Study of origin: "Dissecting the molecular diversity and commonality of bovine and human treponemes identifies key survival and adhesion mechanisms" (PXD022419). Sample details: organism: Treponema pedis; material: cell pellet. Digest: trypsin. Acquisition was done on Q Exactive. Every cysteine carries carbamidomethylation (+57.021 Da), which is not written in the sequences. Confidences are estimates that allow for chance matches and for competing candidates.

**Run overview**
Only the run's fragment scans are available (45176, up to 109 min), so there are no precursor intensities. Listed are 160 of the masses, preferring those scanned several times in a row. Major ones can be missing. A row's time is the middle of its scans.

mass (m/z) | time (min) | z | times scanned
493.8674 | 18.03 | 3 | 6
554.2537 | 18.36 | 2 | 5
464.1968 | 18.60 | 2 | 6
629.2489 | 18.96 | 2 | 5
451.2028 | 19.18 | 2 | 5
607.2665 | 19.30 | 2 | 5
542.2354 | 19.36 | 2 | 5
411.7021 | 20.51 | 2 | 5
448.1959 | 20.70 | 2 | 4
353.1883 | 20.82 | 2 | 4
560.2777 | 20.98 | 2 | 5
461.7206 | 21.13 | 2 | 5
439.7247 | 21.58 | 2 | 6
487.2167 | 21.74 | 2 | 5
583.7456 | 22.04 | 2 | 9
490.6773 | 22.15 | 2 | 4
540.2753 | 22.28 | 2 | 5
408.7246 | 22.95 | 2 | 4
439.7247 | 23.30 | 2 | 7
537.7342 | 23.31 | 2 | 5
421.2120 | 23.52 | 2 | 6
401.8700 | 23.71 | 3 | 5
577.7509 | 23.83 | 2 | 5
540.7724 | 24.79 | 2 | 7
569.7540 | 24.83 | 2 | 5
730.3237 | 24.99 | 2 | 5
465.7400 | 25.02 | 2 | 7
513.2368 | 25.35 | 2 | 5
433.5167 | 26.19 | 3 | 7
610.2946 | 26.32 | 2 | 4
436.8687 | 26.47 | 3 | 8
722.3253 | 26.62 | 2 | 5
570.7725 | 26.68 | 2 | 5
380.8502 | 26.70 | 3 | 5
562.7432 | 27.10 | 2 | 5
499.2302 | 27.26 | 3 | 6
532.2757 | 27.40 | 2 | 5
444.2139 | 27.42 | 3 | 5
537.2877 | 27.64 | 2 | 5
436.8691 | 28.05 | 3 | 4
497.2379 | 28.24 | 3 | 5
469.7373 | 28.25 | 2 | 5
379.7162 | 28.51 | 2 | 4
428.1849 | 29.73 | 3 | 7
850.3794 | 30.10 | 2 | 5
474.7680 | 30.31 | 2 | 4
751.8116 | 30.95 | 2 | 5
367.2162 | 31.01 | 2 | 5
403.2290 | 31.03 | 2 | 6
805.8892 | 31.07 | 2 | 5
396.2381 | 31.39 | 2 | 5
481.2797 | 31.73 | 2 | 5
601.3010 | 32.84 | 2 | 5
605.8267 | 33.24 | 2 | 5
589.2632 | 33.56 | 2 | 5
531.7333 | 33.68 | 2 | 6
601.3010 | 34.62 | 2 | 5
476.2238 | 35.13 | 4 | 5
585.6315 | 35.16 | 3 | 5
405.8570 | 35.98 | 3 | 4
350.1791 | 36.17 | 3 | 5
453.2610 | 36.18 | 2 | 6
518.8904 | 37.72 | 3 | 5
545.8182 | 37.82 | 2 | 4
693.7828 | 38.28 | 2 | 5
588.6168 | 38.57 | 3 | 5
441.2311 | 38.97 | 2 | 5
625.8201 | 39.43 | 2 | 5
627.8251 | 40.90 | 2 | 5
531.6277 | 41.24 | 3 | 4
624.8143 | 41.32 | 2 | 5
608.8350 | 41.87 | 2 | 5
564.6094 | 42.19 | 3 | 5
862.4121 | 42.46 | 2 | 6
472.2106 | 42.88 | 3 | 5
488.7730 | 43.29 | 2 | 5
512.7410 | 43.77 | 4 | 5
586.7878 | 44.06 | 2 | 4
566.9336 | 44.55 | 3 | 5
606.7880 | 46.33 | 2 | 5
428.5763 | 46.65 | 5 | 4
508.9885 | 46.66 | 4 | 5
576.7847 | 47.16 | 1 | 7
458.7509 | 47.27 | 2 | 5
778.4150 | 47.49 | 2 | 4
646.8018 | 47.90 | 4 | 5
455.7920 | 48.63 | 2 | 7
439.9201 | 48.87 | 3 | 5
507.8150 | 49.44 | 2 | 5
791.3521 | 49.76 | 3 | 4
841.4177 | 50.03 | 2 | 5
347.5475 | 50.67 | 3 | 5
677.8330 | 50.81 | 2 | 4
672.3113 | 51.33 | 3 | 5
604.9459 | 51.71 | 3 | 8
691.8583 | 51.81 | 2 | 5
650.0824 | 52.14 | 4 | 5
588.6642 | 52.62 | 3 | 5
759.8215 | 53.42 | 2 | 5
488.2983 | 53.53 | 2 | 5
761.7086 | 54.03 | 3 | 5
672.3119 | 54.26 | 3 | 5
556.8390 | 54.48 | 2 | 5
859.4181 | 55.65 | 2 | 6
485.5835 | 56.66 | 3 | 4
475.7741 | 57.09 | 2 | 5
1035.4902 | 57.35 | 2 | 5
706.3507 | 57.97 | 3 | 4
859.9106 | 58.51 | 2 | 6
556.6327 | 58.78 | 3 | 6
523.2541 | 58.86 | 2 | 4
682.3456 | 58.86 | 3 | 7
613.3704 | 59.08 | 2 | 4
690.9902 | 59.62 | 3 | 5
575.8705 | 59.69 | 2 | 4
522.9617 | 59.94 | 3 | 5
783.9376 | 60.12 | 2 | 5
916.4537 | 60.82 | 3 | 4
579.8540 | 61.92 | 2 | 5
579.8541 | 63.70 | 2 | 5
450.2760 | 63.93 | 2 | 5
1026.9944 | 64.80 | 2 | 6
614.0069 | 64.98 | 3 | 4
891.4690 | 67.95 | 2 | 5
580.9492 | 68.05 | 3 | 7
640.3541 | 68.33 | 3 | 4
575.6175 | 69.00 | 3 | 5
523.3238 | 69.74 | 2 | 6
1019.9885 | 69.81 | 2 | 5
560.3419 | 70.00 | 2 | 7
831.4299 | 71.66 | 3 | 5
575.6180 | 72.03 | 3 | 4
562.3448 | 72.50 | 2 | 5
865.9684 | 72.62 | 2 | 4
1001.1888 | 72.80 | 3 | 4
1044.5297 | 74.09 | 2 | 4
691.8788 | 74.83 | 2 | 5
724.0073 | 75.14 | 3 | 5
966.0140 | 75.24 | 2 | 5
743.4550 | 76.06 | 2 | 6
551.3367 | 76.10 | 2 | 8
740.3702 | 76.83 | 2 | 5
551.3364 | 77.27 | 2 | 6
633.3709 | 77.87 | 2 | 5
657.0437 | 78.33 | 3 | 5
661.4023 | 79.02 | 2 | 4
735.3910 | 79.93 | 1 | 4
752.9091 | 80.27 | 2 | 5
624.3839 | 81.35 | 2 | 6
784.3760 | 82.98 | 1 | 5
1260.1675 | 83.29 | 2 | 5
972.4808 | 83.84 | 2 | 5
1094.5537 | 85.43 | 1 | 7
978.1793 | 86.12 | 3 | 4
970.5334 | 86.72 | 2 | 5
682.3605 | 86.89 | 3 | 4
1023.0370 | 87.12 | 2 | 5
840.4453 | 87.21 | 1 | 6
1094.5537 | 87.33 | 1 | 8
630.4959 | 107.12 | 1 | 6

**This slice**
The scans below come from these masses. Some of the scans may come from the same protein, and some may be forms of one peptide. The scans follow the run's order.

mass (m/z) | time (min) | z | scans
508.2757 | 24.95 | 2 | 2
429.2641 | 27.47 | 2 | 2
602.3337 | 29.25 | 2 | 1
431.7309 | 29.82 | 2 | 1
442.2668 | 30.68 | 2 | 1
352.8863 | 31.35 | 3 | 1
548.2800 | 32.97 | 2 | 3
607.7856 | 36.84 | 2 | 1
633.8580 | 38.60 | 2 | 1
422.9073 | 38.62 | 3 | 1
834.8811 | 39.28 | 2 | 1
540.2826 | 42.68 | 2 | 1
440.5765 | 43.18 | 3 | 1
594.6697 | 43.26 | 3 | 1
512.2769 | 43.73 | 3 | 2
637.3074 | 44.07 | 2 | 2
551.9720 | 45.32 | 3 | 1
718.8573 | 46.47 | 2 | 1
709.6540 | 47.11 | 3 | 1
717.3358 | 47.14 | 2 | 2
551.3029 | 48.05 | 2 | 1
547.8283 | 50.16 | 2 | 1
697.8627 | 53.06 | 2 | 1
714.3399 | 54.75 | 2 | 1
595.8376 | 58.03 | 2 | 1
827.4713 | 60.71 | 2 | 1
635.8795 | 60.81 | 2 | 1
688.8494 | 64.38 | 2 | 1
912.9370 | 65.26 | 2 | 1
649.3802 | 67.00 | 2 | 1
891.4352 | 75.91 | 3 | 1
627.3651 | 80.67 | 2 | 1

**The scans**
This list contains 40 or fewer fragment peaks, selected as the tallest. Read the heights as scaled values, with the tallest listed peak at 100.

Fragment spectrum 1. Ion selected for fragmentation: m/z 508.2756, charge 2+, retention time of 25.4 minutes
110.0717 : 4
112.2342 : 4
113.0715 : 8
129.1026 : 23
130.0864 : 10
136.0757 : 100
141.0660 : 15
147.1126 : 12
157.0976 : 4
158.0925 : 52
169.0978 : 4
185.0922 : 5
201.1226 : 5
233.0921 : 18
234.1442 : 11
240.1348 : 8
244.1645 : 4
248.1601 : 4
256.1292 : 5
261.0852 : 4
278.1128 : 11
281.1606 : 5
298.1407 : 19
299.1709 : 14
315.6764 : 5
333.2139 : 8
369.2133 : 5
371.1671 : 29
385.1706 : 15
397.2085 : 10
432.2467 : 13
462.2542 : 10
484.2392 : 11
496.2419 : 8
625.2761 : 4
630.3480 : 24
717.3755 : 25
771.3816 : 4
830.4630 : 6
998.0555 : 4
Interpreted peaks:
158.09 a2
717.38 y7
630.35 y6
129.10 y1-H2O
298.14 int(PAE)
385.17 int(SPAE)
299.17 b3
147.11 y1
234.14 y2
484.24 int(PAEVS)
397.21 int(PAEV)
462.25 y4
130.09 y1-NH3
333.21 y3
830.46 y8
281.16 b3-H2O
256.13 int(SPA)
369.21 int(ALSP)
315.68 y6 2+
Sequences that fit:
- NALSPAEVSK: confident, 99%
Protein: Transcription termination/antitermination protein NusA (nusA, S5ZWX3, Treponema pedis)

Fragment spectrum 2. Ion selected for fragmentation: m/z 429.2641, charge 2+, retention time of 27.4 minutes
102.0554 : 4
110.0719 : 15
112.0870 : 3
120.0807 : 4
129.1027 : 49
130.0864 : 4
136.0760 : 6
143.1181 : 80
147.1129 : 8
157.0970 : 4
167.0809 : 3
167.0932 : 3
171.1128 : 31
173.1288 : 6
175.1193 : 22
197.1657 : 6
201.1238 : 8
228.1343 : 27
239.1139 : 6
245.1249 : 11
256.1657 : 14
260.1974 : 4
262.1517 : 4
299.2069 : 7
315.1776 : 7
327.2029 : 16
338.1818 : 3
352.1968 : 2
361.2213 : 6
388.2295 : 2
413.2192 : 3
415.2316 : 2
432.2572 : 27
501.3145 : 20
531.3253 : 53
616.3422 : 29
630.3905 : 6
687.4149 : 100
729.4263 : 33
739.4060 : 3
Interpreted peaks:
687.41 y7
143.12 a2
531.33 y5
129.10 int(VG-CO)
171.11 b2
432.26 y4
228.13 b3
175.12 y1
327.20 b4
256.17 int(VGV)
245.12 y2-NH3
299.21 a4
361.22 y3
630.39 y6
157.10 int(VG)
262.15 y2
112.09 Imm-R-NH3
415.23 y4-NH3
Sequences that fit:
- AVGVVAVSR: confident, 99%
Protein: Sigma factor regulatory protein (TPE_1494, S6A8K5, Treponema pedis)

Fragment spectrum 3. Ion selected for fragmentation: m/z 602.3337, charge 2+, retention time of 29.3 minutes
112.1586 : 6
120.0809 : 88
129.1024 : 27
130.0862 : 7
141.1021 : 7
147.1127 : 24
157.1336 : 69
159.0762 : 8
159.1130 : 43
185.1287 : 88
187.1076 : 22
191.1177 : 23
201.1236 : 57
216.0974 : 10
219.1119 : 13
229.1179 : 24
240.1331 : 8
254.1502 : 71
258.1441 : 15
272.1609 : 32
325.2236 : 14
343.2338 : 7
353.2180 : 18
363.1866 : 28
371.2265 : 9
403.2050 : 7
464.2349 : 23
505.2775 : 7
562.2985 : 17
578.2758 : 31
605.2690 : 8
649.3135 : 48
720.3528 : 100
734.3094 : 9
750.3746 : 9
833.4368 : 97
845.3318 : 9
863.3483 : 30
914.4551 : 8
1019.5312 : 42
Interpreted peaks:
720.35 y7
833.44 y8
185.13 b2
254.15 b3-H2O
157.13 a2
649.31 y6
159.11 int(SV-CO)
1019.53 y10
272.16 b3
578.28 y5
363.19 y3
129.10 y1-H2O
147.11 y1
464.23 y4
187.11 int(SV)
353.22 b4-H2O
258.14 y2-H2O
216.10 int(NT)
371.23 b4
159.08 int(AS)
343.23 a4
130.09 y1-NH3
Sequences that fit:
- LASVIAANTSEK: confident, 99%
Protein: Sigma factor regulatory protein (TPE_1494, S6A8K5, Treponema pedis)

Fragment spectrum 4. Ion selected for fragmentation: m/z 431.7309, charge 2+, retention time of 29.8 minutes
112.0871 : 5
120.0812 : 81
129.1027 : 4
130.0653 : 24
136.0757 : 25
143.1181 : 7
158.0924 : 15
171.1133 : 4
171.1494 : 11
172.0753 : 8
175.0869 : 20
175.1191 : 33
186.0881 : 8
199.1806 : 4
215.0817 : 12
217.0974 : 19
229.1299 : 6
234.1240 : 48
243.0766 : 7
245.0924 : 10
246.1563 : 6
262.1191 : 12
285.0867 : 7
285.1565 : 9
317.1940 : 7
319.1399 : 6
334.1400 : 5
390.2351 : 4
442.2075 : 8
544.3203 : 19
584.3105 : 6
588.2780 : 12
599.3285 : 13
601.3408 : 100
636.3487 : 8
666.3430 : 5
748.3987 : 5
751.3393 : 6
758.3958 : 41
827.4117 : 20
Interpreted peaks:
601.34 y6
120.08 Imm-F
234.12 a2
175.12 y1
544.32 y5
158.09 y1-NH3
262.12 b2
245.09 b2-NH3
285.16 int(GIN)
186.09 int(NA)
317.19 y3
143.12 int(GI-CO)
229.13 y2-NH3
584.31 y6-NH3
319.14 b3
246.16 y2
112.09 Imm-R-NH3
171.11 int(GI)
Sequences that fit:
- NFGINAAR: confident, 99%
Protein: Transcription termination/antitermination protein NusA (nusA, S5ZWX3, Treponema pedis)

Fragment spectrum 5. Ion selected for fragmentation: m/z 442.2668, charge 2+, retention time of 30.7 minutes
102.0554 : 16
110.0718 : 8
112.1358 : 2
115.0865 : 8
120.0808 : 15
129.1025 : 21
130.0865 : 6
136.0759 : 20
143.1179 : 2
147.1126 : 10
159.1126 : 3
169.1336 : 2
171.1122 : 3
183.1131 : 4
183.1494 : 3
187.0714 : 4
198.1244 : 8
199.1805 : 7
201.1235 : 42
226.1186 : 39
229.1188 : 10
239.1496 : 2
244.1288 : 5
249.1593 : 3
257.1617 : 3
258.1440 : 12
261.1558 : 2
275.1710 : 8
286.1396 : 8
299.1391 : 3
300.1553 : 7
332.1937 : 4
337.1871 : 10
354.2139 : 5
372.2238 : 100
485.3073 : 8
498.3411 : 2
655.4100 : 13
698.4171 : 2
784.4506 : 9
Interpreted peaks:
372.22 y3
201.12 a2
226.12 int(PQ)
129.10 y1-H2O
102.06 Imm-E
655.41 y6
258.14 a3
229.12 b2
147.11 y1
784.45 y7
275.17 y2
485.31 y4
198.12 int(PQ-CO)
286.14 b3
300.16 int(EGL)
130.09 y1-NH3
354.21 y3-H2O
187.07 int(EG)
257.16 y2-H2O
171.11 int(GL)
143.12 int(GL-CO)
Sequences that fit:
- VEGLLPQK: confident, 99%
Protein: Transcription termination/antitermination protein NusA (nusA, S5ZWX3, Treponema pedis)

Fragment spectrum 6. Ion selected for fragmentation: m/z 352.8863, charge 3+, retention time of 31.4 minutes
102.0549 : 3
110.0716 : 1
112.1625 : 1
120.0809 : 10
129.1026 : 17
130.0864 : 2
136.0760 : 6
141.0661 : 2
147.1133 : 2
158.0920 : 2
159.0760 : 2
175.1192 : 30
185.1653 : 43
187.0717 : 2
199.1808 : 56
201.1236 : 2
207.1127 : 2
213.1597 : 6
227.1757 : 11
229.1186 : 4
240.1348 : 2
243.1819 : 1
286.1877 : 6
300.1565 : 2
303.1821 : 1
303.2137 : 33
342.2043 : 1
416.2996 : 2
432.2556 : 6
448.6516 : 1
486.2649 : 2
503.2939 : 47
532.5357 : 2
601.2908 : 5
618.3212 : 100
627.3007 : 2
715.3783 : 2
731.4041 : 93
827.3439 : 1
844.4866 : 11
Interpreted peaks:
618.32 y5
731.40 y6
199.18 int(II-CO)
503.29 y4
185.17 a2
303.21 y2
175.12 y1
844.49 y7
227.18 int(II)
213.16 b2
432.26 y3
286.19 y2-NH3
601.29 y5-NH3
229.12 int(LD)
102.05 Imm-E
201.12 int(LD-CO)
158.09 y1-NH3
187.07 int(DA)
486.26 y4-NH3
159.08 int(DA-CO)
300.16 int(LDA)
342.20 int(ILD)
Sequences that fit:
- VIILDAEKR: confident, 99%
Protein: Transcription termination/antitermination protein NusA (nusA, S5ZWX3, Treponema pedis)

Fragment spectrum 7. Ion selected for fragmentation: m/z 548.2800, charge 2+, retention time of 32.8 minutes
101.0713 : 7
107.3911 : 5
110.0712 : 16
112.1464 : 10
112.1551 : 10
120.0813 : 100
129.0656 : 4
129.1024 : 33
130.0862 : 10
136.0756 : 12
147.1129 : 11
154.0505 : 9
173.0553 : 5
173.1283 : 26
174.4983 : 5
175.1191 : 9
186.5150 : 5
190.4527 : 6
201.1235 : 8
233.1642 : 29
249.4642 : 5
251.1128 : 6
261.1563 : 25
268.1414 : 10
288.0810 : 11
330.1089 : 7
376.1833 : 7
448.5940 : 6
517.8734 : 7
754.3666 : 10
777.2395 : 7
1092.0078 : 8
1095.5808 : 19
Interpreted peaks:
120.08 Imm-F
129.10 y1-H2O
233.16 a2
261.16 b2
147.11 y1
130.09 y1-NH3
101.07 Imm-Q
376.18 y4
173.06 int(DG)
Sequences that fit:
- FIQAM(+15.99)LDGGK: fairly confident, 90%
Protein: Transporter gate domain protein (TPE_0538, S6A813, Treponema pedis)

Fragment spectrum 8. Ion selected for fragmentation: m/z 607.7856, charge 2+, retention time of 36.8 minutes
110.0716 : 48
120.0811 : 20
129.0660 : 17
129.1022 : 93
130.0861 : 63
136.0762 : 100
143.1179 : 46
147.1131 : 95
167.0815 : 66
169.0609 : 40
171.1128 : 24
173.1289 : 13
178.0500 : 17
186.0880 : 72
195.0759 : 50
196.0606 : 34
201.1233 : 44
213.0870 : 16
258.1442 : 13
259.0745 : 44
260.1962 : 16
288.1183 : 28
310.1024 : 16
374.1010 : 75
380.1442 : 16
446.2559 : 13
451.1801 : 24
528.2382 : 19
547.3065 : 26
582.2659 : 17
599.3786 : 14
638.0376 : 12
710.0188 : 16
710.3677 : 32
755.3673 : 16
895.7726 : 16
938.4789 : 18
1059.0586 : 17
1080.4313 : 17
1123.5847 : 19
Interpreted peaks:
136.08 Imm-Y
147.11 y1
129.10 y1-H2O
374.10 b3-H2O
130.09 y1-NH3
259.07 b2-H2O
710.37 y6
288.12 int(TDA)
547.31 y5
451.18 int(YTDA)
938.48 y8
213.09 b2-CH4SO
380.14 int(YTD)
260.20 y2
446.26 y4
Sequences that fit:
- EM(+15.99)DIYTDAIK: confident, 98%
Protein: Transcription termination/antitermination protein NusA (nusA, S5ZWX3, Treponema pedis)

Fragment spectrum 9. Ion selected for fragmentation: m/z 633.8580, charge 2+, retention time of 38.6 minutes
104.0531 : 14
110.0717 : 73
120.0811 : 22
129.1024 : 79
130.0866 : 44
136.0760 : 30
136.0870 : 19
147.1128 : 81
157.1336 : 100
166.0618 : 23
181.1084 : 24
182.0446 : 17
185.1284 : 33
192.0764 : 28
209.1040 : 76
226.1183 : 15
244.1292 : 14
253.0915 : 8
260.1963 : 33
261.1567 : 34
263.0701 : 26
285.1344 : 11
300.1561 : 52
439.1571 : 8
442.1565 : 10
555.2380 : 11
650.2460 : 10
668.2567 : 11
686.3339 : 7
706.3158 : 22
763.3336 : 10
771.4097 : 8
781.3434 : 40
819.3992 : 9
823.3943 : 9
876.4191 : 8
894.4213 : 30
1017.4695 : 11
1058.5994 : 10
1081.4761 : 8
Interpreted peaks:
147.11 y1
129.10 y1-H2O
209.10 b2
110.07 Imm-H
130.09 y1-NH3
781.34 b7
260.20 y2
894.42 b8
181.11 a2
668.26 b6
763.33 b7-H2O
1058.60 y9
650.25 b6-H2O
876.42 b8-H2O
253.09 int(HD)
439.16 b4
Sequences that fit:
- AHDDQTLLIIK: confident, 99%
Protein: Sigma factor regulatory protein (TPE_1494, S6A8K5, Treponema pedis)

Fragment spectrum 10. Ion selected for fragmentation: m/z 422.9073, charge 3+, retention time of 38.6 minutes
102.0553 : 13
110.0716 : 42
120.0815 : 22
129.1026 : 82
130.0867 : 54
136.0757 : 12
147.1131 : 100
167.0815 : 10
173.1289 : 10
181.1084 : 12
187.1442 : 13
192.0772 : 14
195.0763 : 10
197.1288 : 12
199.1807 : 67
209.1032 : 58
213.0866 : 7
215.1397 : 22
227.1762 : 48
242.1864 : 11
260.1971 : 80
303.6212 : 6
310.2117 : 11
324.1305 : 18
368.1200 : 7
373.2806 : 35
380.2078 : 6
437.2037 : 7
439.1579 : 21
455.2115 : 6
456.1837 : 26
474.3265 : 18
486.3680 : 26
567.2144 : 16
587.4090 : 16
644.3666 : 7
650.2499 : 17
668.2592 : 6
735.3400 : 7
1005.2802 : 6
Same neutral mass as scan 9, in a different charge state and at about the same time. The peaks in common include scan 9's b2, b4, b6, y1 and y2.
Interpreted peaks:
147.11 y1
129.10 y1-H2O
260.20 y2
199.18 int(LL-CO)
209.10 b2
130.09 y1-NH3
227.18 int(LL)
110.07 Imm-H
373.28 y3
486.37 y4
215.14 int(TL)
439.16 b4
324.13 b3
650.25 b6-H2O
567.21 b5
187.14 y3 2+
197.13 int(TL-H2O)
181.11 a2
242.19 y2-H2O
368.12 int(HDD)
668.26 b6
Sequences that fit:
- AHDDQTLLIIK: confident, 99%
Protein: Sigma factor regulatory protein (TPE_1494, S6A8K5, Treponema pedis)

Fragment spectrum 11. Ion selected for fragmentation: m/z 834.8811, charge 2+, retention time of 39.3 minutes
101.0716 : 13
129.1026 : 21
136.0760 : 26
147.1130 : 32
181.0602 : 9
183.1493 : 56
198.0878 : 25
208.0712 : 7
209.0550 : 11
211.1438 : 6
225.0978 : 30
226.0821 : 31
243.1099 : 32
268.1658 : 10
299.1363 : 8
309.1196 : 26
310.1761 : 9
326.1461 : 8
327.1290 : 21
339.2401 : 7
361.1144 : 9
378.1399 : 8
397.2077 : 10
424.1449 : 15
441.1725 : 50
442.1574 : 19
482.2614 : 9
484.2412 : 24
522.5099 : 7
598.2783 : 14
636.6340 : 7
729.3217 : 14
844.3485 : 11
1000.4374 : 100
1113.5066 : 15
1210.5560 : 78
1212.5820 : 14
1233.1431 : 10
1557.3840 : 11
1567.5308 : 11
Interpreted peaks:
1000.44 y9
1210.56 y11
183.15 int(PI-CO)
441.17 b4-H2O
243.11 b2
147.11 y1
226.08 b2-NH3
225.10 b2-H2O
136.08 Imm-Y
484.24 y4
129.10 y1-H2O
327.13 b3-NH3
442.16 b4-NH3
1113.51 y10
729.32 y6
598.28 y5
101.07 a1
844.35 y7
397.21 y3
268.17 int(PIG)
310.18 y2
482.26 int(PIGVD)
361.11 int(DMN)
326.15 b3-H2O
211.14 int(PI)
Sequences that fit:
- QNTDPIGVDMNSSYK: confident, 99%
Protein: Sigma factor regulatory protein (TPE_1494, S6A8K5, Treponema pedis)

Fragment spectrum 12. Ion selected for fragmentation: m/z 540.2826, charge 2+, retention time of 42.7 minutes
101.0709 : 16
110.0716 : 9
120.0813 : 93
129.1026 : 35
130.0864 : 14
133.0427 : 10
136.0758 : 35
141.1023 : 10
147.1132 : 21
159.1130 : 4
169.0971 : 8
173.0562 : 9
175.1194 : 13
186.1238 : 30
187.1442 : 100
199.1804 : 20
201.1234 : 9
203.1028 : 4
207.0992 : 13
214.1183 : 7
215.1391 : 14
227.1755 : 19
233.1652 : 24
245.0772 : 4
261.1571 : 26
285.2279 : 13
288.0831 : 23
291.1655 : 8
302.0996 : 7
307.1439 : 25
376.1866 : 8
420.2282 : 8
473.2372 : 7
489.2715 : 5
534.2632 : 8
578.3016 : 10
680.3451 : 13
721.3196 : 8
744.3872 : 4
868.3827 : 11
Against scan 7, this peptide measures about 15.99 Da lighter. Recurring here: scan 7's b2, y1 and y4.
Interpreted peaks:
120.08 Imm-F
129.10 y1-H2O
186.12 y2-H2O
261.16 b2
233.17 a2
147.11 y1
101.07 Imm-Q
130.09 y1-NH3
376.19 y4
489.27 y5
Sequences that fit:
- FIQAMLDGGK: fairly confident, 90%
Protein: Transporter gate domain protein (TPE_0538, S6A813, Treponema pedis)

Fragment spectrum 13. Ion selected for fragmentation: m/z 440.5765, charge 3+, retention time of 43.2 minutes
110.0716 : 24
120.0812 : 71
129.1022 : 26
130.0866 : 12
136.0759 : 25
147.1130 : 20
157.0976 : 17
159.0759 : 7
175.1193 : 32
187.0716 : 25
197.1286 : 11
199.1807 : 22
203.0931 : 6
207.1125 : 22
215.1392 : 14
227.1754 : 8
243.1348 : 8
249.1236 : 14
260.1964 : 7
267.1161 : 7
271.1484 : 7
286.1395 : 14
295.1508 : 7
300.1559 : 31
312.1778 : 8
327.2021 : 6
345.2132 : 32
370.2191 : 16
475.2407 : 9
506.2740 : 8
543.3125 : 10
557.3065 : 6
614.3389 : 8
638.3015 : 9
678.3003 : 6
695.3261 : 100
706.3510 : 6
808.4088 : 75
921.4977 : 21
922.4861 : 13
Interpreted peaks:
695.33 y5
808.41 y6
175.12 y1
300.16 int(GEI)
129.10 a2
136.08 Imm-Y
187.07 int(GE)
110.07 Imm-H
199.18 int(II-CO)
921.50 y7
157.10 b2
215.14 int(EI-CO)
286.14 b3
475.24 y3
638.30 y4
243.13 int(EI)
312.18 y2
227.18 int(II)
159.08 int(GE-CO)
295.15 y2-NH3
678.30 y5-NH3
Sequences that fit:
- VGEIIIGYYHR: confident, 99%
Protein: Transcription termination/antitermination protein NusA (nusA, S5ZWX3, Treponema pedis)

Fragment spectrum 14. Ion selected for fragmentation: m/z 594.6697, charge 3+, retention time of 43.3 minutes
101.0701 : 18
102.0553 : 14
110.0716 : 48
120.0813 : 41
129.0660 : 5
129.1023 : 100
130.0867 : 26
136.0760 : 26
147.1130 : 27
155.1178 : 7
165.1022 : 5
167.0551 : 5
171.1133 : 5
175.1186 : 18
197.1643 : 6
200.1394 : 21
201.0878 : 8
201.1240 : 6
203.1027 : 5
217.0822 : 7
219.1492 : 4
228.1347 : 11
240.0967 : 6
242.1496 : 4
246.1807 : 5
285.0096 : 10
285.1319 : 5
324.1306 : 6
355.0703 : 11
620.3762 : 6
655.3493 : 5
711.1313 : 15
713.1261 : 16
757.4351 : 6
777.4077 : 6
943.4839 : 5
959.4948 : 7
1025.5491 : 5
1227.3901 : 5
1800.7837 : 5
Interpreted peaks:
129.10 y1-H2O
110.07 Imm-H
120.08 Imm-F
147.11 y1
130.09 y1-NH3
101.07 Imm-Q
102.06 Imm-E
757.44 y6
324.13 int(GEH)
620.38 y5
246.18 y2
655.35 b11 2+
Sequences that fit:
- KIQQLDIGEHFVQVK: fairly confident, 90%
Protein: Sigma factor regulatory protein (TPE_1494, S6A8K5, Treponema pedis)

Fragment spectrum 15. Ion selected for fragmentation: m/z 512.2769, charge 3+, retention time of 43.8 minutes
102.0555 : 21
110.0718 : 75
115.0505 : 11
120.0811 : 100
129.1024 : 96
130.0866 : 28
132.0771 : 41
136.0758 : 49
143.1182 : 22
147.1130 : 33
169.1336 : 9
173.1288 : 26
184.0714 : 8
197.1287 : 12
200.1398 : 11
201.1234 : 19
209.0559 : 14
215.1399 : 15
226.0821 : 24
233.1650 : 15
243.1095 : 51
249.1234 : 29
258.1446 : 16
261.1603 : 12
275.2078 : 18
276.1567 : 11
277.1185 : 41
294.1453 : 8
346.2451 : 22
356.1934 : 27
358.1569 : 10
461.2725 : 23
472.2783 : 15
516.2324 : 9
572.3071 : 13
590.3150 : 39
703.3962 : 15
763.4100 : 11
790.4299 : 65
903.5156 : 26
Interpreted peaks:
120.08 Imm-F
129.10 y1-H2O
790.43 y7
243.11 b2
277.12 int(FE)
590.32 y5
147.11 y1
249.12 int(FE-CO)
130.09 y1-NH3
356.19 b3
173.13 int(IS-CO)
903.52 y8
226.08 b2-NH3
461.27 y4
346.25 y3
102.06 Imm-E
201.12 int(IS)
275.21 y2
233.17 int(IF-CO)
703.40 y6
572.31 y5-H2O
261.16 int(IF)
200.14 int(AK)
Sequences that fit:
- NQIFEISLEDAKK: confident, 99%
Protein: Transcription termination/antitermination protein NusA (nusA, S5ZWX3, Treponema pedis)

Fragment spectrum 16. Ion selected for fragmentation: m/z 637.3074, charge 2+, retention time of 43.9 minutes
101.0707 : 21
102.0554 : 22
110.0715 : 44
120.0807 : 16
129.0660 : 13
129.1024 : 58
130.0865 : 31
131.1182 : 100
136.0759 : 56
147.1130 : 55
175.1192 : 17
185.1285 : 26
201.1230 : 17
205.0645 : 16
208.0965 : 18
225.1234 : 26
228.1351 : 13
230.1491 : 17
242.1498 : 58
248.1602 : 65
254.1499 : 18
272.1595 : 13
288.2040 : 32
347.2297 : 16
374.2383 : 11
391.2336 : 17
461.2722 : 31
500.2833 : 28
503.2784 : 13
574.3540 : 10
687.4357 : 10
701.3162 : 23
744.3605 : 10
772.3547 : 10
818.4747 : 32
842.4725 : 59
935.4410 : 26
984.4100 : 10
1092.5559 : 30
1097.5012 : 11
Interpreted peaks: no ion series assigned
Sequences that fit: unknown

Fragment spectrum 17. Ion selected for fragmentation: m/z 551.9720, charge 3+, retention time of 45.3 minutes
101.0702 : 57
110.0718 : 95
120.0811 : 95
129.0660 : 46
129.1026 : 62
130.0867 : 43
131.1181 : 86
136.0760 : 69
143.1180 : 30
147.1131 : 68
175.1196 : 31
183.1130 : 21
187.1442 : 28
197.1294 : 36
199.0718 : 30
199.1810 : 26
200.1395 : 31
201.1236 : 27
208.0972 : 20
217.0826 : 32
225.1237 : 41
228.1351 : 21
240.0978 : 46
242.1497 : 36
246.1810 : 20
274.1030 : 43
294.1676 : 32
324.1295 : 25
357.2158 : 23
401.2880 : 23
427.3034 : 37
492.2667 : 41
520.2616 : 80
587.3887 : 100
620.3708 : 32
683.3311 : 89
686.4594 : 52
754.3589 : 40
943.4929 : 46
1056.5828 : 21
Relative to scan 14, the neutral mass is about 128.09 Da lighter. Recurring here: that scan's y1, y2 and y5.
Interpreted peaks:
120.08 Imm-F
110.07 Imm-H
147.11 y1
129.10 y1-H2O
101.07 Imm-Q
943.49 y8
130.09 y1-NH3
225.12 b2-NH3
242.15 b2
620.37 y5
324.13 int(GEH)
357.22 y3-NH3
1056.58 y9
246.18 y2
Sequences that fit:
- IQQLDIGEHFVQVK: fairly confident, 90%
Protein: Sigma factor regulatory protein (TPE_1494, S6A8K5, Treponema pedis)

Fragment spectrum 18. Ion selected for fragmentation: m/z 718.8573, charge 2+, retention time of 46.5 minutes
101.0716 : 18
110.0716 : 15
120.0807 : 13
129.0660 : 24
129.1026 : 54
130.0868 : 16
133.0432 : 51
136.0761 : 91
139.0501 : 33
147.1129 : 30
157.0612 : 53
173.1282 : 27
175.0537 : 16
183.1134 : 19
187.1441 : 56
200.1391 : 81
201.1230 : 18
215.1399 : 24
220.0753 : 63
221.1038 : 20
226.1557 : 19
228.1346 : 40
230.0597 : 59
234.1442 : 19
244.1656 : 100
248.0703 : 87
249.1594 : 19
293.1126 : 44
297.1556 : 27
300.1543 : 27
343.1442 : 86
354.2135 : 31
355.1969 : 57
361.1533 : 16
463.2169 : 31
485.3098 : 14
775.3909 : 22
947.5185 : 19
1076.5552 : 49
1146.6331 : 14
Interpreted peaks:
244.17 y2
136.08 Imm-Y
248.07 b2
343.14 b3-H2O
220.08 a2
230.06 b2-H2O
355.20 y3-NH3
129.10 y1-H2O
133.04 a1
1076.56 y9
293.11 int(YE)
463.22 int(EGLY)
354.21 y3-H2O
147.11 y1
173.13 int(SI-CO)
300.15 int(IEG)
226.16 y2-H2O
183.11 int(SI-H2O)
947.52 y8
201.12 int(SI)
101.07 Imm-Q
130.09 y1-NH3
361.15 b3
485.31 y4
Sequences that fit:
- CSIEGLYEIQPK: confident, 99%
Protein: dTDP-4-dehydrorhamnose 3,5-epimerase (rfbC, S5ZJJ3, Treponema pedis)

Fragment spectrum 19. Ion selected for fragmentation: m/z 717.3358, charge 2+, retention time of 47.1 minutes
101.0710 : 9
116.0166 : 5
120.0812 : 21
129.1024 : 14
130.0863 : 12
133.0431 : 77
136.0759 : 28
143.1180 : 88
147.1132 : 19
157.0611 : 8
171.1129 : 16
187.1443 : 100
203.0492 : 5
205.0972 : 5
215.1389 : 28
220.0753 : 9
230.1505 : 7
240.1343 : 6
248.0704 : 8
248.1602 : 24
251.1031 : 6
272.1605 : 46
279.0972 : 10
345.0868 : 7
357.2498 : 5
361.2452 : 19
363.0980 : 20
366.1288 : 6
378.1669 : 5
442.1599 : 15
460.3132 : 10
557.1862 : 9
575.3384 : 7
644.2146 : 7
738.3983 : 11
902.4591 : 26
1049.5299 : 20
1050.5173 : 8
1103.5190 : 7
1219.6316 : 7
Interpreted peaks:
143.12 a2
133.04 Imm-C(cam)
136.08 Imm-Y
248.16 y2
363.10 int(CSD)
147.11 y1
361.25 y3
171.11 b2
442.16 int(DYY)
129.10 y1-H2O
130.09 y1-NH3
738.40 y6
460.31 y4
557.19 int(DYYD)
230.15 y2-H2O
1103.52 y9
575.34 y5
345.09 int(CSD-H2O)
366.13 int(SDY)
378.17 int(YDV)
Sequences that fit:
- GICSDYYDVITK: confident, 99%
Protein: Sigma factor regulatory protein (TPE_1494, S6A8K5, Treponema pedis)
Probable co-eluting peptide: TIGIFGAEQQEIK (2+, m/z 717.39): b2 215.14, b3 272.16, y8 902.46, y9 1049.53, y11 1219.63

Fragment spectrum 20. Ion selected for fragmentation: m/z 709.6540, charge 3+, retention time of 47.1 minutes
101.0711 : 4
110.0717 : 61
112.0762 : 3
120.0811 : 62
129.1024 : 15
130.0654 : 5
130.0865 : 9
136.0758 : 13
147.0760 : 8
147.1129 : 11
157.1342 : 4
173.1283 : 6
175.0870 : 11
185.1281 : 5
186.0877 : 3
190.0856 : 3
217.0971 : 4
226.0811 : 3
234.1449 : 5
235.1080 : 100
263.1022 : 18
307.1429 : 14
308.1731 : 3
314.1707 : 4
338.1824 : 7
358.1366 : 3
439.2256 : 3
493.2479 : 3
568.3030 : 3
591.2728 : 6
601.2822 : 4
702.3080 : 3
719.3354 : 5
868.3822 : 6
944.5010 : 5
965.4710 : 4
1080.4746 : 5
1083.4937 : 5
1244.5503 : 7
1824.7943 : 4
Interpreted peaks:
235.11 a2
120.08 Imm-F
110.07 Imm-H
263.10 b2
129.10 y1-H2O
136.08 Imm-Y
147.11 y1
130.09 y1-NH3
591.27 y5
234.14 y2
719.34 y6
101.07 Imm-Q
965.47 y8
702.31 y6-NH3
186.09 int(NA)
358.14 int(QDN)
308.17 int(GIH)
Sequences that fit:
- DFENAGIHYDFVQDNQSK: fairly confident, 90%
Protein: dTDP-4-dehydrorhamnose 3,5-epimerase (rfbC, S5ZJJ3, Treponema pedis)

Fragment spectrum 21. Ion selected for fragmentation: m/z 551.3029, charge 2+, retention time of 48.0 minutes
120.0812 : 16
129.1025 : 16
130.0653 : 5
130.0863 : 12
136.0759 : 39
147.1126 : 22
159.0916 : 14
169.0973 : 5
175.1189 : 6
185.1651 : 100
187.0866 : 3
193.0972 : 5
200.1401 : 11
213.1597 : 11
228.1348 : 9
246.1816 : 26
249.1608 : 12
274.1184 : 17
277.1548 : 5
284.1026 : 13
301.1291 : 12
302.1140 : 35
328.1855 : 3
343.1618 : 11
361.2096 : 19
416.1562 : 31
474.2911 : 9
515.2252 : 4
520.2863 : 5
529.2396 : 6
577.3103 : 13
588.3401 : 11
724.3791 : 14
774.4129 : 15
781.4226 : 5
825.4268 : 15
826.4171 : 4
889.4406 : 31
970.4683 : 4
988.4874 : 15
Interpreted peaks:
185.17 a2
302.11 int(DW)
416.16 int(DWN)
889.44 y7
246.18 y2
147.11 y1
361.21 y3
274.12 int(DW-CO)
129.10 y1-H2O
774.41 y6
159.09 Imm-W
301.13 int(WN)
130.09 y1-NH3
213.16 b2
588.34 y5
200.14 int(NI-CO)
343.16 int(NID)
228.13 int(NI)
474.29 y4
529.24 int(DWNI)
515.23 int(VDWN)
328.19 b3
Sequences that fit:
- LVDWNIDVK: confident, 99%
Protein: Transcription termination/antitermination protein NusA (nusA, S5ZWX3, Treponema pedis)
Probable co-eluting peptide: IYTFGPTFR (2+, m/z 551.29): y1 175.12, b2 277.15, y4 520.29, y5 577.31, y6 724.38, y7 825.43, y8 988.49

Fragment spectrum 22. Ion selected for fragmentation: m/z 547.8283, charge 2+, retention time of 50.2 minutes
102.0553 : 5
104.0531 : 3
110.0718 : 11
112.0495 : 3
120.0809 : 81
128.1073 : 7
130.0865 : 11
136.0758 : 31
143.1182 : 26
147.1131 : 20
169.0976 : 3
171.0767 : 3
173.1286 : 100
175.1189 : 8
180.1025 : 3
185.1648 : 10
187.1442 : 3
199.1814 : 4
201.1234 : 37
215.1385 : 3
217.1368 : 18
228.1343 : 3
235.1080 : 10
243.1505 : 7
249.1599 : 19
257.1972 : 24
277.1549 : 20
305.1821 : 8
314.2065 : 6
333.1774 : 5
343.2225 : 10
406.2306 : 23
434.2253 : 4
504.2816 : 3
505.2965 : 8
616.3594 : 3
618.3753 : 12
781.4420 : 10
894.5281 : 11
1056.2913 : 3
Interpreted peaks:
173.13 a2
201.12 b2
136.08 Imm-Y
406.23 y4
277.15 int(LY)
147.11 y1
249.16 int(LY-CO)
618.38 y6
130.09 y1-NH3
894.53 y8
781.44 y7
305.18 y3
505.30 y5
314.21 b3
Sequences that fit:
- SILYLVTSAK: confident, 99%
Protein: Sigma factor regulatory protein (TPE_1494, S6A8K5, Treponema pedis)

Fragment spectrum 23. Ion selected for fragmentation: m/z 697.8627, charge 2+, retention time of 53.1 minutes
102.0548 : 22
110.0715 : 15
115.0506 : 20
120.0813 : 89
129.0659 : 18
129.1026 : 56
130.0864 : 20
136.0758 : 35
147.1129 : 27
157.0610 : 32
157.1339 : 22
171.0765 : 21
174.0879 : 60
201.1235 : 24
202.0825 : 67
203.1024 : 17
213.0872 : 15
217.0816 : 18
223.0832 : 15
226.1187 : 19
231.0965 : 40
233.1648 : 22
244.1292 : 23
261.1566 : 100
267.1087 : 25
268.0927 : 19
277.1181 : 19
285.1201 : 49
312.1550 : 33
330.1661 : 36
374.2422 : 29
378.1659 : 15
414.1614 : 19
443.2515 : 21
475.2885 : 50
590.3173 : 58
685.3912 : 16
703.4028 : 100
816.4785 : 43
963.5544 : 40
Interpreted peaks:
261.16 y2
703.40 y6
120.08 Imm-F
202.08 b2
174.09 a2
590.32 y5
129.10 y1-H2O
475.29 y4
285.12 b3-H2O
816.48 y7
231.10 int(TE)
963.55 y8
330.17 int(LDT)
312.16 int(LDT-H2O)
374.24 y3
147.11 y1
244.13 y2-NH3
102.05 Imm-E
443.25 int(ILDT)
130.09 y1-NH3
277.12 int(EF)
414.16 b4-H2O
217.08 int(DT)
203.10 int(TE-CO)
685.39 y6-H2O
213.09 int(TE-H2O)
378.17 int(TEF)
Sequences that fit:
- NSTEFILDTLNK: confident, 99%
Protein: Sigma factor regulatory protein (TPE_1494, S6A8K5, Treponema pedis)

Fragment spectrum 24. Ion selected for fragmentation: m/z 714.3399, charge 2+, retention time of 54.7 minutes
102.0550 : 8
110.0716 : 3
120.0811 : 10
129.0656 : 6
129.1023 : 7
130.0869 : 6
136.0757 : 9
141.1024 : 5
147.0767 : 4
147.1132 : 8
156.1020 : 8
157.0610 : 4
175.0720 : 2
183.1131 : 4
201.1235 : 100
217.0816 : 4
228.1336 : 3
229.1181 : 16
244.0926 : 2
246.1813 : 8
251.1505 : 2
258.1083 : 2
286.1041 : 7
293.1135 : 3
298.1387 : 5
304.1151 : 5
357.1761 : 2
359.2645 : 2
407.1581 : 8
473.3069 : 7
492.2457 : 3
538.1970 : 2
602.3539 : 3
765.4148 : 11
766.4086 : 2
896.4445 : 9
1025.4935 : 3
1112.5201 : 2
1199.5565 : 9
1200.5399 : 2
Interpreted peaks:
201.12 a2
229.12 b2
765.41 y6
136.08 Imm-Y
1199.56 y10
896.44 y7
147.11 y1
407.16 int(YEN)
246.18 y2
102.06 Imm-E
286.10 int(SSE-H2O)
473.31 y4
129.10 y1-H2O
130.09 y1-NH3
298.14 b3-H2O
304.12 int(SSE)
147.08 int(SS-CO)
157.06 int(SS-H2O)
217.08 int(SE)
228.13 int(NI)
1025.49 y8
293.11 int(YE)
602.35 y5
538.20 int(MYEN)
357.18 int(ENI)
1112.52 y9
359.26 y3
244.09 int(EN)
175.07 int(SS)
Sequences that fit:
- DISSEMYENIVK: confident, 99%
Protein: Sigma factor regulatory protein (TPE_1494, S6A8K5, Treponema pedis)

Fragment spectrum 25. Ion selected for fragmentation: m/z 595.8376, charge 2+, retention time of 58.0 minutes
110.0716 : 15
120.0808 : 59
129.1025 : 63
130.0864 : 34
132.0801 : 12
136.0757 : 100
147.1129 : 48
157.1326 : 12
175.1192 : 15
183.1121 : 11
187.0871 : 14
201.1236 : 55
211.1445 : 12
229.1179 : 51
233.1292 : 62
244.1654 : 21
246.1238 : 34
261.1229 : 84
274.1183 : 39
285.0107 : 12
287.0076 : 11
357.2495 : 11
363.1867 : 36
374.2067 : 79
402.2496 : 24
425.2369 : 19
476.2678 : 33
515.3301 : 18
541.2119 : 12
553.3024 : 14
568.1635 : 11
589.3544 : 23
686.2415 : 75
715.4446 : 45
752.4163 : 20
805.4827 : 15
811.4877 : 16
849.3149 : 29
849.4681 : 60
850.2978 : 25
Interpreted peaks:
136.08 Imm-Y
374.21 int(IPY)
129.10 y1-H2O
849.47 y7
201.12 a2
229.12 b2
147.11 y1
363.19 y3
130.09 y1-NH3
476.27 y4
589.35 y5
752.42 y6
425.24 y7 2+
Sequences that fit:
- LDIPYILSEK: confident, 99%
Protein: dTDP-4-dehydrorhamnose 3,5-epimerase (rfbC, S5ZJJ3, Treponema pedis)

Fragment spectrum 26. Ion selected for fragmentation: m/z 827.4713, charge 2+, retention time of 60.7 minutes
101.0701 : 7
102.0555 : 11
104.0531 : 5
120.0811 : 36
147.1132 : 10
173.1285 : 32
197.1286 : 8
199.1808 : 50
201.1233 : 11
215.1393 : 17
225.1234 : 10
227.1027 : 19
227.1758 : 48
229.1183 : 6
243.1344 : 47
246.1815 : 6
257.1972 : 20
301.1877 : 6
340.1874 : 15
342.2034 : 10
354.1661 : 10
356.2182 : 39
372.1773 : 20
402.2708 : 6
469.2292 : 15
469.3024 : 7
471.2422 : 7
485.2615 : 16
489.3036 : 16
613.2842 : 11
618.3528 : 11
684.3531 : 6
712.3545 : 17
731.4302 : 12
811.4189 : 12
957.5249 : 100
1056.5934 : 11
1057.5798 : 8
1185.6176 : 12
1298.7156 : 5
Interpreted peaks:
957.52 y9
199.18 a2
227.18 b2
243.13 int(LE)
356.22 b3
372.18 int(ELE)
227.10 int(PE)
215.14 int(LE-CO)
489.30 y5
485.26 int(LELE)
469.23 int(PEIE)
340.19 int(PEI)
731.43 y7
1056.59 y10
102.06 Imm-E
201.12 int(EV-CO)
613.28 int(PEIESG)
147.11 y1
225.12 int(LE-H2O)
354.17 int(ELE-H2O)
342.20 int(LEV)
197.13 int(VP)
471.24 int(ELEV)
469.30 b4
246.18 y2
402.27 y4
229.12 int(EV)
1298.72 y12
Sequences that fit:
- ILELEVPEIESGVVK: confident, 99%
Protein: Transcription termination/antitermination protein NusA (nusA, S5ZWX3, Treponema pedis)

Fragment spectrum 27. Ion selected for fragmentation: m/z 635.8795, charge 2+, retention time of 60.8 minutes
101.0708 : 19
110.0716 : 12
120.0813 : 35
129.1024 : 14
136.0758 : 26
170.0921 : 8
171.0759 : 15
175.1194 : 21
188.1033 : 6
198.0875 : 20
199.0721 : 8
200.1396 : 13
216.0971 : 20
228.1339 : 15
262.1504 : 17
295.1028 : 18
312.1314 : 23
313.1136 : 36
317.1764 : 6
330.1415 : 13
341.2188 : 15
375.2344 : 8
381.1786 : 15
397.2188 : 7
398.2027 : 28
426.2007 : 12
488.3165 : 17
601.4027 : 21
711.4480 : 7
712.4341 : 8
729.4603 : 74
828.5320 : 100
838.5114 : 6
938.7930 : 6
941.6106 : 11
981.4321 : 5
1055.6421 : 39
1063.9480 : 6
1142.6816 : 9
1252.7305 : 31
Interpreted peaks:
828.53 y7
729.46 y6
1055.64 y9
313.11 b3-NH3
312.13 b3-H2O
601.40 y5
175.12 y1
216.10 b2
198.09 b2-H2O
101.07 a1
262.15 y2
488.32 y4
228.13 int(NI)
341.22 int(IVQ)
200.14 int(NI-CO)
330.14 b3
426.20 b4-NH3
941.61 y8
1142.68 y10
375.23 y3
199.07 b2-NH3
712.43 y6-NH3
711.45 y6-H2O
188.10 a2
Sequences that fit:
- QSNIVQLILSR: fairly confident, 85%
- QSNLVQLILSR: doubtful, 15%
Mass alone cannot separate the I and L versions.
Protein: Transcription termination/antitermination protein NusA (nusA, S5ZWX3, Treponema pedis)

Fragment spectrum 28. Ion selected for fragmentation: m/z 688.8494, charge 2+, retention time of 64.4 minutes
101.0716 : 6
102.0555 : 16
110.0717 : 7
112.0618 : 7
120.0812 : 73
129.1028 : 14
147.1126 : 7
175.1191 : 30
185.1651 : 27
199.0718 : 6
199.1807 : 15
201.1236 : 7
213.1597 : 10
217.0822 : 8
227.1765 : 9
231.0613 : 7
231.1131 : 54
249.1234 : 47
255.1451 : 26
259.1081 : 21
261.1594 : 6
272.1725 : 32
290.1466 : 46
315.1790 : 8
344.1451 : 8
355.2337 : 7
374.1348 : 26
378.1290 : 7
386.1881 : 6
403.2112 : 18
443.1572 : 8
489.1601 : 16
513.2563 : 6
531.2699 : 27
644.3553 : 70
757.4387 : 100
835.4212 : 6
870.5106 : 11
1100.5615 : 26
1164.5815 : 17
Interpreted peaks:
757.44 y6
120.08 Imm-F
644.36 y5
249.12 a2
272.17 y2
175.12 y1
531.27 y4
374.13 b3-H2O
255.15 y2-NH3
259.11 b2-H2O
403.21 y3
489.16 b4-H2O
102.06 a1
199.18 int(IL-CO)
227.18 int(IL)
344.15 int(DDI)
231.06 int(DD)
378.13 int(FDD)
355.23 int(LLQ)
513.26 y4-H2O
101.07 Imm-Q
386.19 y3-NH3
Sequences that fit:
- EFDDILLQMPR: confident, 99%
Protein: Probable queuosine precursor transporter (TPE_2274, S6A1K0, Treponema pedis)

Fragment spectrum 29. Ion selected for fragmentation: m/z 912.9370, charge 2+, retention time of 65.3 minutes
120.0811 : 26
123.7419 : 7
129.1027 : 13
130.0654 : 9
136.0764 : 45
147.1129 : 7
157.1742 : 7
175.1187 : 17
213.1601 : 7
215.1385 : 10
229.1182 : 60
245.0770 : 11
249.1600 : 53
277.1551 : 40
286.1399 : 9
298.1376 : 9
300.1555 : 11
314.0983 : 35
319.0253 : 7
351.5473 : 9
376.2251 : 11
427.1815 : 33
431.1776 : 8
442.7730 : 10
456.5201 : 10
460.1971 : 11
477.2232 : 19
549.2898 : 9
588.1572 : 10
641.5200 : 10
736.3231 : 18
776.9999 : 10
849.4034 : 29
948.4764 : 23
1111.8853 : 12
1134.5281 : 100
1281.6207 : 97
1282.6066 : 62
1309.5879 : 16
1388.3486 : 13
Interpreted peaks:
1134.53 y10
229.12 b2
427.18 b4-H2O
849.40 y7
120.08 Imm-F
948.48 y8
477.22 y4
736.32 y6
175.12 y1
460.20 y4-NH3
245.08 int(DE)
286.14 int(GEV)
431.18 int(DESV)
213.16 int(VL)
Sequences that fit:
- LDESVFGEVLMQGNMR: confident, 99%
Protein: Sigma factor regulatory protein (TPE_1494, S6A8K5, Treponema pedis)

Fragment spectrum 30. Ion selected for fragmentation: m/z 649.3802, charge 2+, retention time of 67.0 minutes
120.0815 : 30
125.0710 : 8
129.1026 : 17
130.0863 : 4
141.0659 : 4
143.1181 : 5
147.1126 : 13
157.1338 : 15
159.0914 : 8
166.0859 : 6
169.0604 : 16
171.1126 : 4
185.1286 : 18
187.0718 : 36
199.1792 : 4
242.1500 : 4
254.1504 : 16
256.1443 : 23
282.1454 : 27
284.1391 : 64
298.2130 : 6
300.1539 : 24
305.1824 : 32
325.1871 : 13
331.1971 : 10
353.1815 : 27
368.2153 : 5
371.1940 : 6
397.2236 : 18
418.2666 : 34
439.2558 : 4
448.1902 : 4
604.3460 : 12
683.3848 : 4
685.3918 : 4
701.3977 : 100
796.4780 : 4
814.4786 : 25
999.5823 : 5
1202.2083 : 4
Interpreted peaks:
701.40 y6
284.14 int(PW)
187.07 b2
418.27 y4
305.18 y3
282.15 b3-H2O
353.18 b4-H2O
814.48 y7
300.15 b3
256.14 int(PW-CO)
397.22 int(LPW)
185.13 int(IA)
129.10 y1-H2O
169.06 b2-H2O
157.13 int(IA-CO)
147.11 y1
604.35 y5
159.09 Imm-W
371.19 b4
298.21 int(IAL)
143.12 int(GI-CO)
242.15 int(GIA)
683.38 y6-H2O
130.09 y1-NH3
171.11 int(GI)
796.48 y7-H2O
Sequences that fit:
- EGIALLPWIGTK: confident, 99%
Protein: Transporter gate domain protein (TPE_0538, S6A813, Treponema pedis)

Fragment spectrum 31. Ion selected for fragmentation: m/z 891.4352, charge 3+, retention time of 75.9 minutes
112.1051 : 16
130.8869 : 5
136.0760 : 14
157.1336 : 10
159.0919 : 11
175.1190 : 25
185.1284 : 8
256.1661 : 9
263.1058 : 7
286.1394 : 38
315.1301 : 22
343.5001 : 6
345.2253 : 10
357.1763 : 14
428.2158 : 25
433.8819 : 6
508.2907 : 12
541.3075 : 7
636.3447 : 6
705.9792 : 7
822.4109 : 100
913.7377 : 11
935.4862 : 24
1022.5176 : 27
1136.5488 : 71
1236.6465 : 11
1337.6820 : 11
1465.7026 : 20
Interpreted peaks:
822.41 y7
1136.55 y10
286.14 b3
1022.52 y9
175.12 y1
428.22 b5
935.49 y8
315.13 int(GEQ)
1465.70 y13
357.18 b4
136.08 Imm-Y
508.29 y4
157.13 int(IA-CO)
345.23 y3
256.17 int(IAA)
185.13 int(IA)
541.31 b6
636.34 y5
Sequences that fit:
- GDIAALYTDGMVETVNSLGEQYGIR: confident, 99%
Protein: Sigma factor regulatory protein (TPE_1494, S6A8K5, Treponema pedis)

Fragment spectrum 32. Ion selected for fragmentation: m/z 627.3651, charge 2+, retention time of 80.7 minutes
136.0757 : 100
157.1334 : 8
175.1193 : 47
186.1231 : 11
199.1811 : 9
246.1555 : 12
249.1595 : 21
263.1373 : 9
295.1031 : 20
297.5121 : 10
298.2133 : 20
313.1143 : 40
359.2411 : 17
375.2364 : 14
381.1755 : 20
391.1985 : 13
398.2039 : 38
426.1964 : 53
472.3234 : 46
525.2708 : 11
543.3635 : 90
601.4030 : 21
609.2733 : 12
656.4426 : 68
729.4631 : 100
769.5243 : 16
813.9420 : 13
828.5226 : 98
Relative to scan 27, the neutral mass is about 17.03 Da lighter. Recurring here: that scan's y1, y3, y5, y6 and y7. Moved by the same mass: that scan's b3 to 313.11.
Interpreted peaks:
729.46 y6
828.52 y7
426.20 b4
175.12 y1
313.11 b3
398.20 a4
601.40 y5
295.10 b3-H2O
375.24 y3
525.27 b5
Sequences that fit:
- (-17.03)-QSNIVQLILSR: fairly confident, 85%
- (-17.03)-QSNLVQLILSR: doubtful, 15%
Mass alone cannot separate the I and L versions.
Protein: Transcription termination/antitermination protein NusA (nusA, S5ZWX3, Treponema pedis)
Probable co-eluting peptide: LYNVEATSYALLALLAR (3+, m/z 627.69): y2 246.16, y3 359.24, b3 391.20, y4 472.32, y5 543.36, y6 656.44

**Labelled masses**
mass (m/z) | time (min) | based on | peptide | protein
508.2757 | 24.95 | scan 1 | NALSPAEVSK | nusA
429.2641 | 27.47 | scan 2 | AVGVVAVSR | Sigma factor regulatory protein (S6A8K5)
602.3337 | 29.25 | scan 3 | LASVIAANTSEK | Sigma factor regulatory protein (S6A8K5)
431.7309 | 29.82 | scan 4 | NFGINAAR | nusA
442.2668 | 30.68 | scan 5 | VEGLLPQK | nusA
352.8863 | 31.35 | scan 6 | VIILDAEKR | nusA
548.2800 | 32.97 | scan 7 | FIQAM(+15.99)LDGGK | Transporter gate domain protein (S6A813)
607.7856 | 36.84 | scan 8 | EM(+15.99)DIYTDAIK | nusA
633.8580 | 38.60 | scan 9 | AHDDQTLLIIK | Sigma factor regulatory protein (S6A8K5)
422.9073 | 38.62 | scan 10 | AHDDQTLLIIK | Sigma factor regulatory protein (S6A8K5)
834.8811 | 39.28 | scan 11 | QNTDPIGVDMNSSYK | Sigma factor regulatory protein (S6A8K5)
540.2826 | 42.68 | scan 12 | FIQAMLDGGK | Transporter gate domain protein (S6A813)
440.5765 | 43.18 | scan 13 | VGEIIIGYYHR | nusA
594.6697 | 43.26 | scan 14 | KIQQLDIGEHFVQVK | Sigma factor regulatory protein (S6A8K5)
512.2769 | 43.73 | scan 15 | NQIFEISLEDAKK | nusA
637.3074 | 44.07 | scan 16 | no label | -
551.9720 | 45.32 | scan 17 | IQQLDIGEHFVQVK | Sigma factor regulatory protein (S6A8K5)
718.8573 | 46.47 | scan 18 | CSIEGLYEIQPK | rfbC
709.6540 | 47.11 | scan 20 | DFENAGIHYDFVQDNQSK | rfbC
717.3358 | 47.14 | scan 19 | GICSDYYDVITK | Sigma factor regulatory protein (S6A8K5)
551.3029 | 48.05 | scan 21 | LVDWNIDVK | nusA
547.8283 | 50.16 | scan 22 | SILYLVTSAK | Sigma factor regulatory protein (S6A8K5)
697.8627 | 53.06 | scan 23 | NSTEFILDTLNK | Sigma factor regulatory protein (S6A8K5)
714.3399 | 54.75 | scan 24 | DISSEMYENIVK | Sigma factor regulatory protein (S6A8K5)
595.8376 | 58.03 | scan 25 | LDIPYILSEK | rfbC
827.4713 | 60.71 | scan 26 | ILELEVPEIESGVVK | nusA
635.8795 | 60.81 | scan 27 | QSNIVQLILSR | nusA
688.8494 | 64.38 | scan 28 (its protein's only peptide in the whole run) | EFDDILLQMPR | Probable queuosine precursor transporter (S6A1K0) (rests on one peptide)
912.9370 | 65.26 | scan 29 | LDESVFGEVLMQGNMR | Sigma factor regulatory protein (S6A8K5)
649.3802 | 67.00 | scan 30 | EGIALLPWIGTK | Transporter gate domain protein (S6A813)
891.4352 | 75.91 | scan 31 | GDIAALYTDGMVETVNSLGEQYGIR | Sigma factor regulatory protein (S6A8K5)
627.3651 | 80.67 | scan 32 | (-17.03)-QSNIVQLILSR | nusA

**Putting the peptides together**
- Scans 1, 4, 5, 6, 8, 13, 15, 21, 26, 27 and 32: 10 peptides of Transcription termination/antitermination protein NusA (nusA, S5ZWX3, Treponema pedis). These scans cover residues 64-76, 95-102, 128-138, 151-158, 190-200, 209-223, 287-305, 333-341 and 348-357 of its 495 residues.
- Scans 2, 3, 9, 10, 11, 14, 17, 19, 22, 23, 24, 29 and 31: 12 peptides of Sigma factor regulatory protein (TPE_1494, S6A8K5, Treponema pedis). These scans cover residues 145-156, 216-231, 267-275, 337-363, 390-411, 462-476, 485-509, 511-522 and 543-553 of its 555 residues.
- Scans 7, 12 and 30: 2 peptides of Transporter gate domain protein (TPE_0538, S6A813, Treponema pedis). These scans cover residues 219-228 and 267-278 of its 381 residues.
- Scans 18, 20 and 25: 3 peptides of dTDP-4-dehydrorhamnose 3,5-epimerase (rfbC, S5ZJJ3, Treponema pedis). These scans cover residues 8-19, 36-53 and 160-169 of its 180 residues.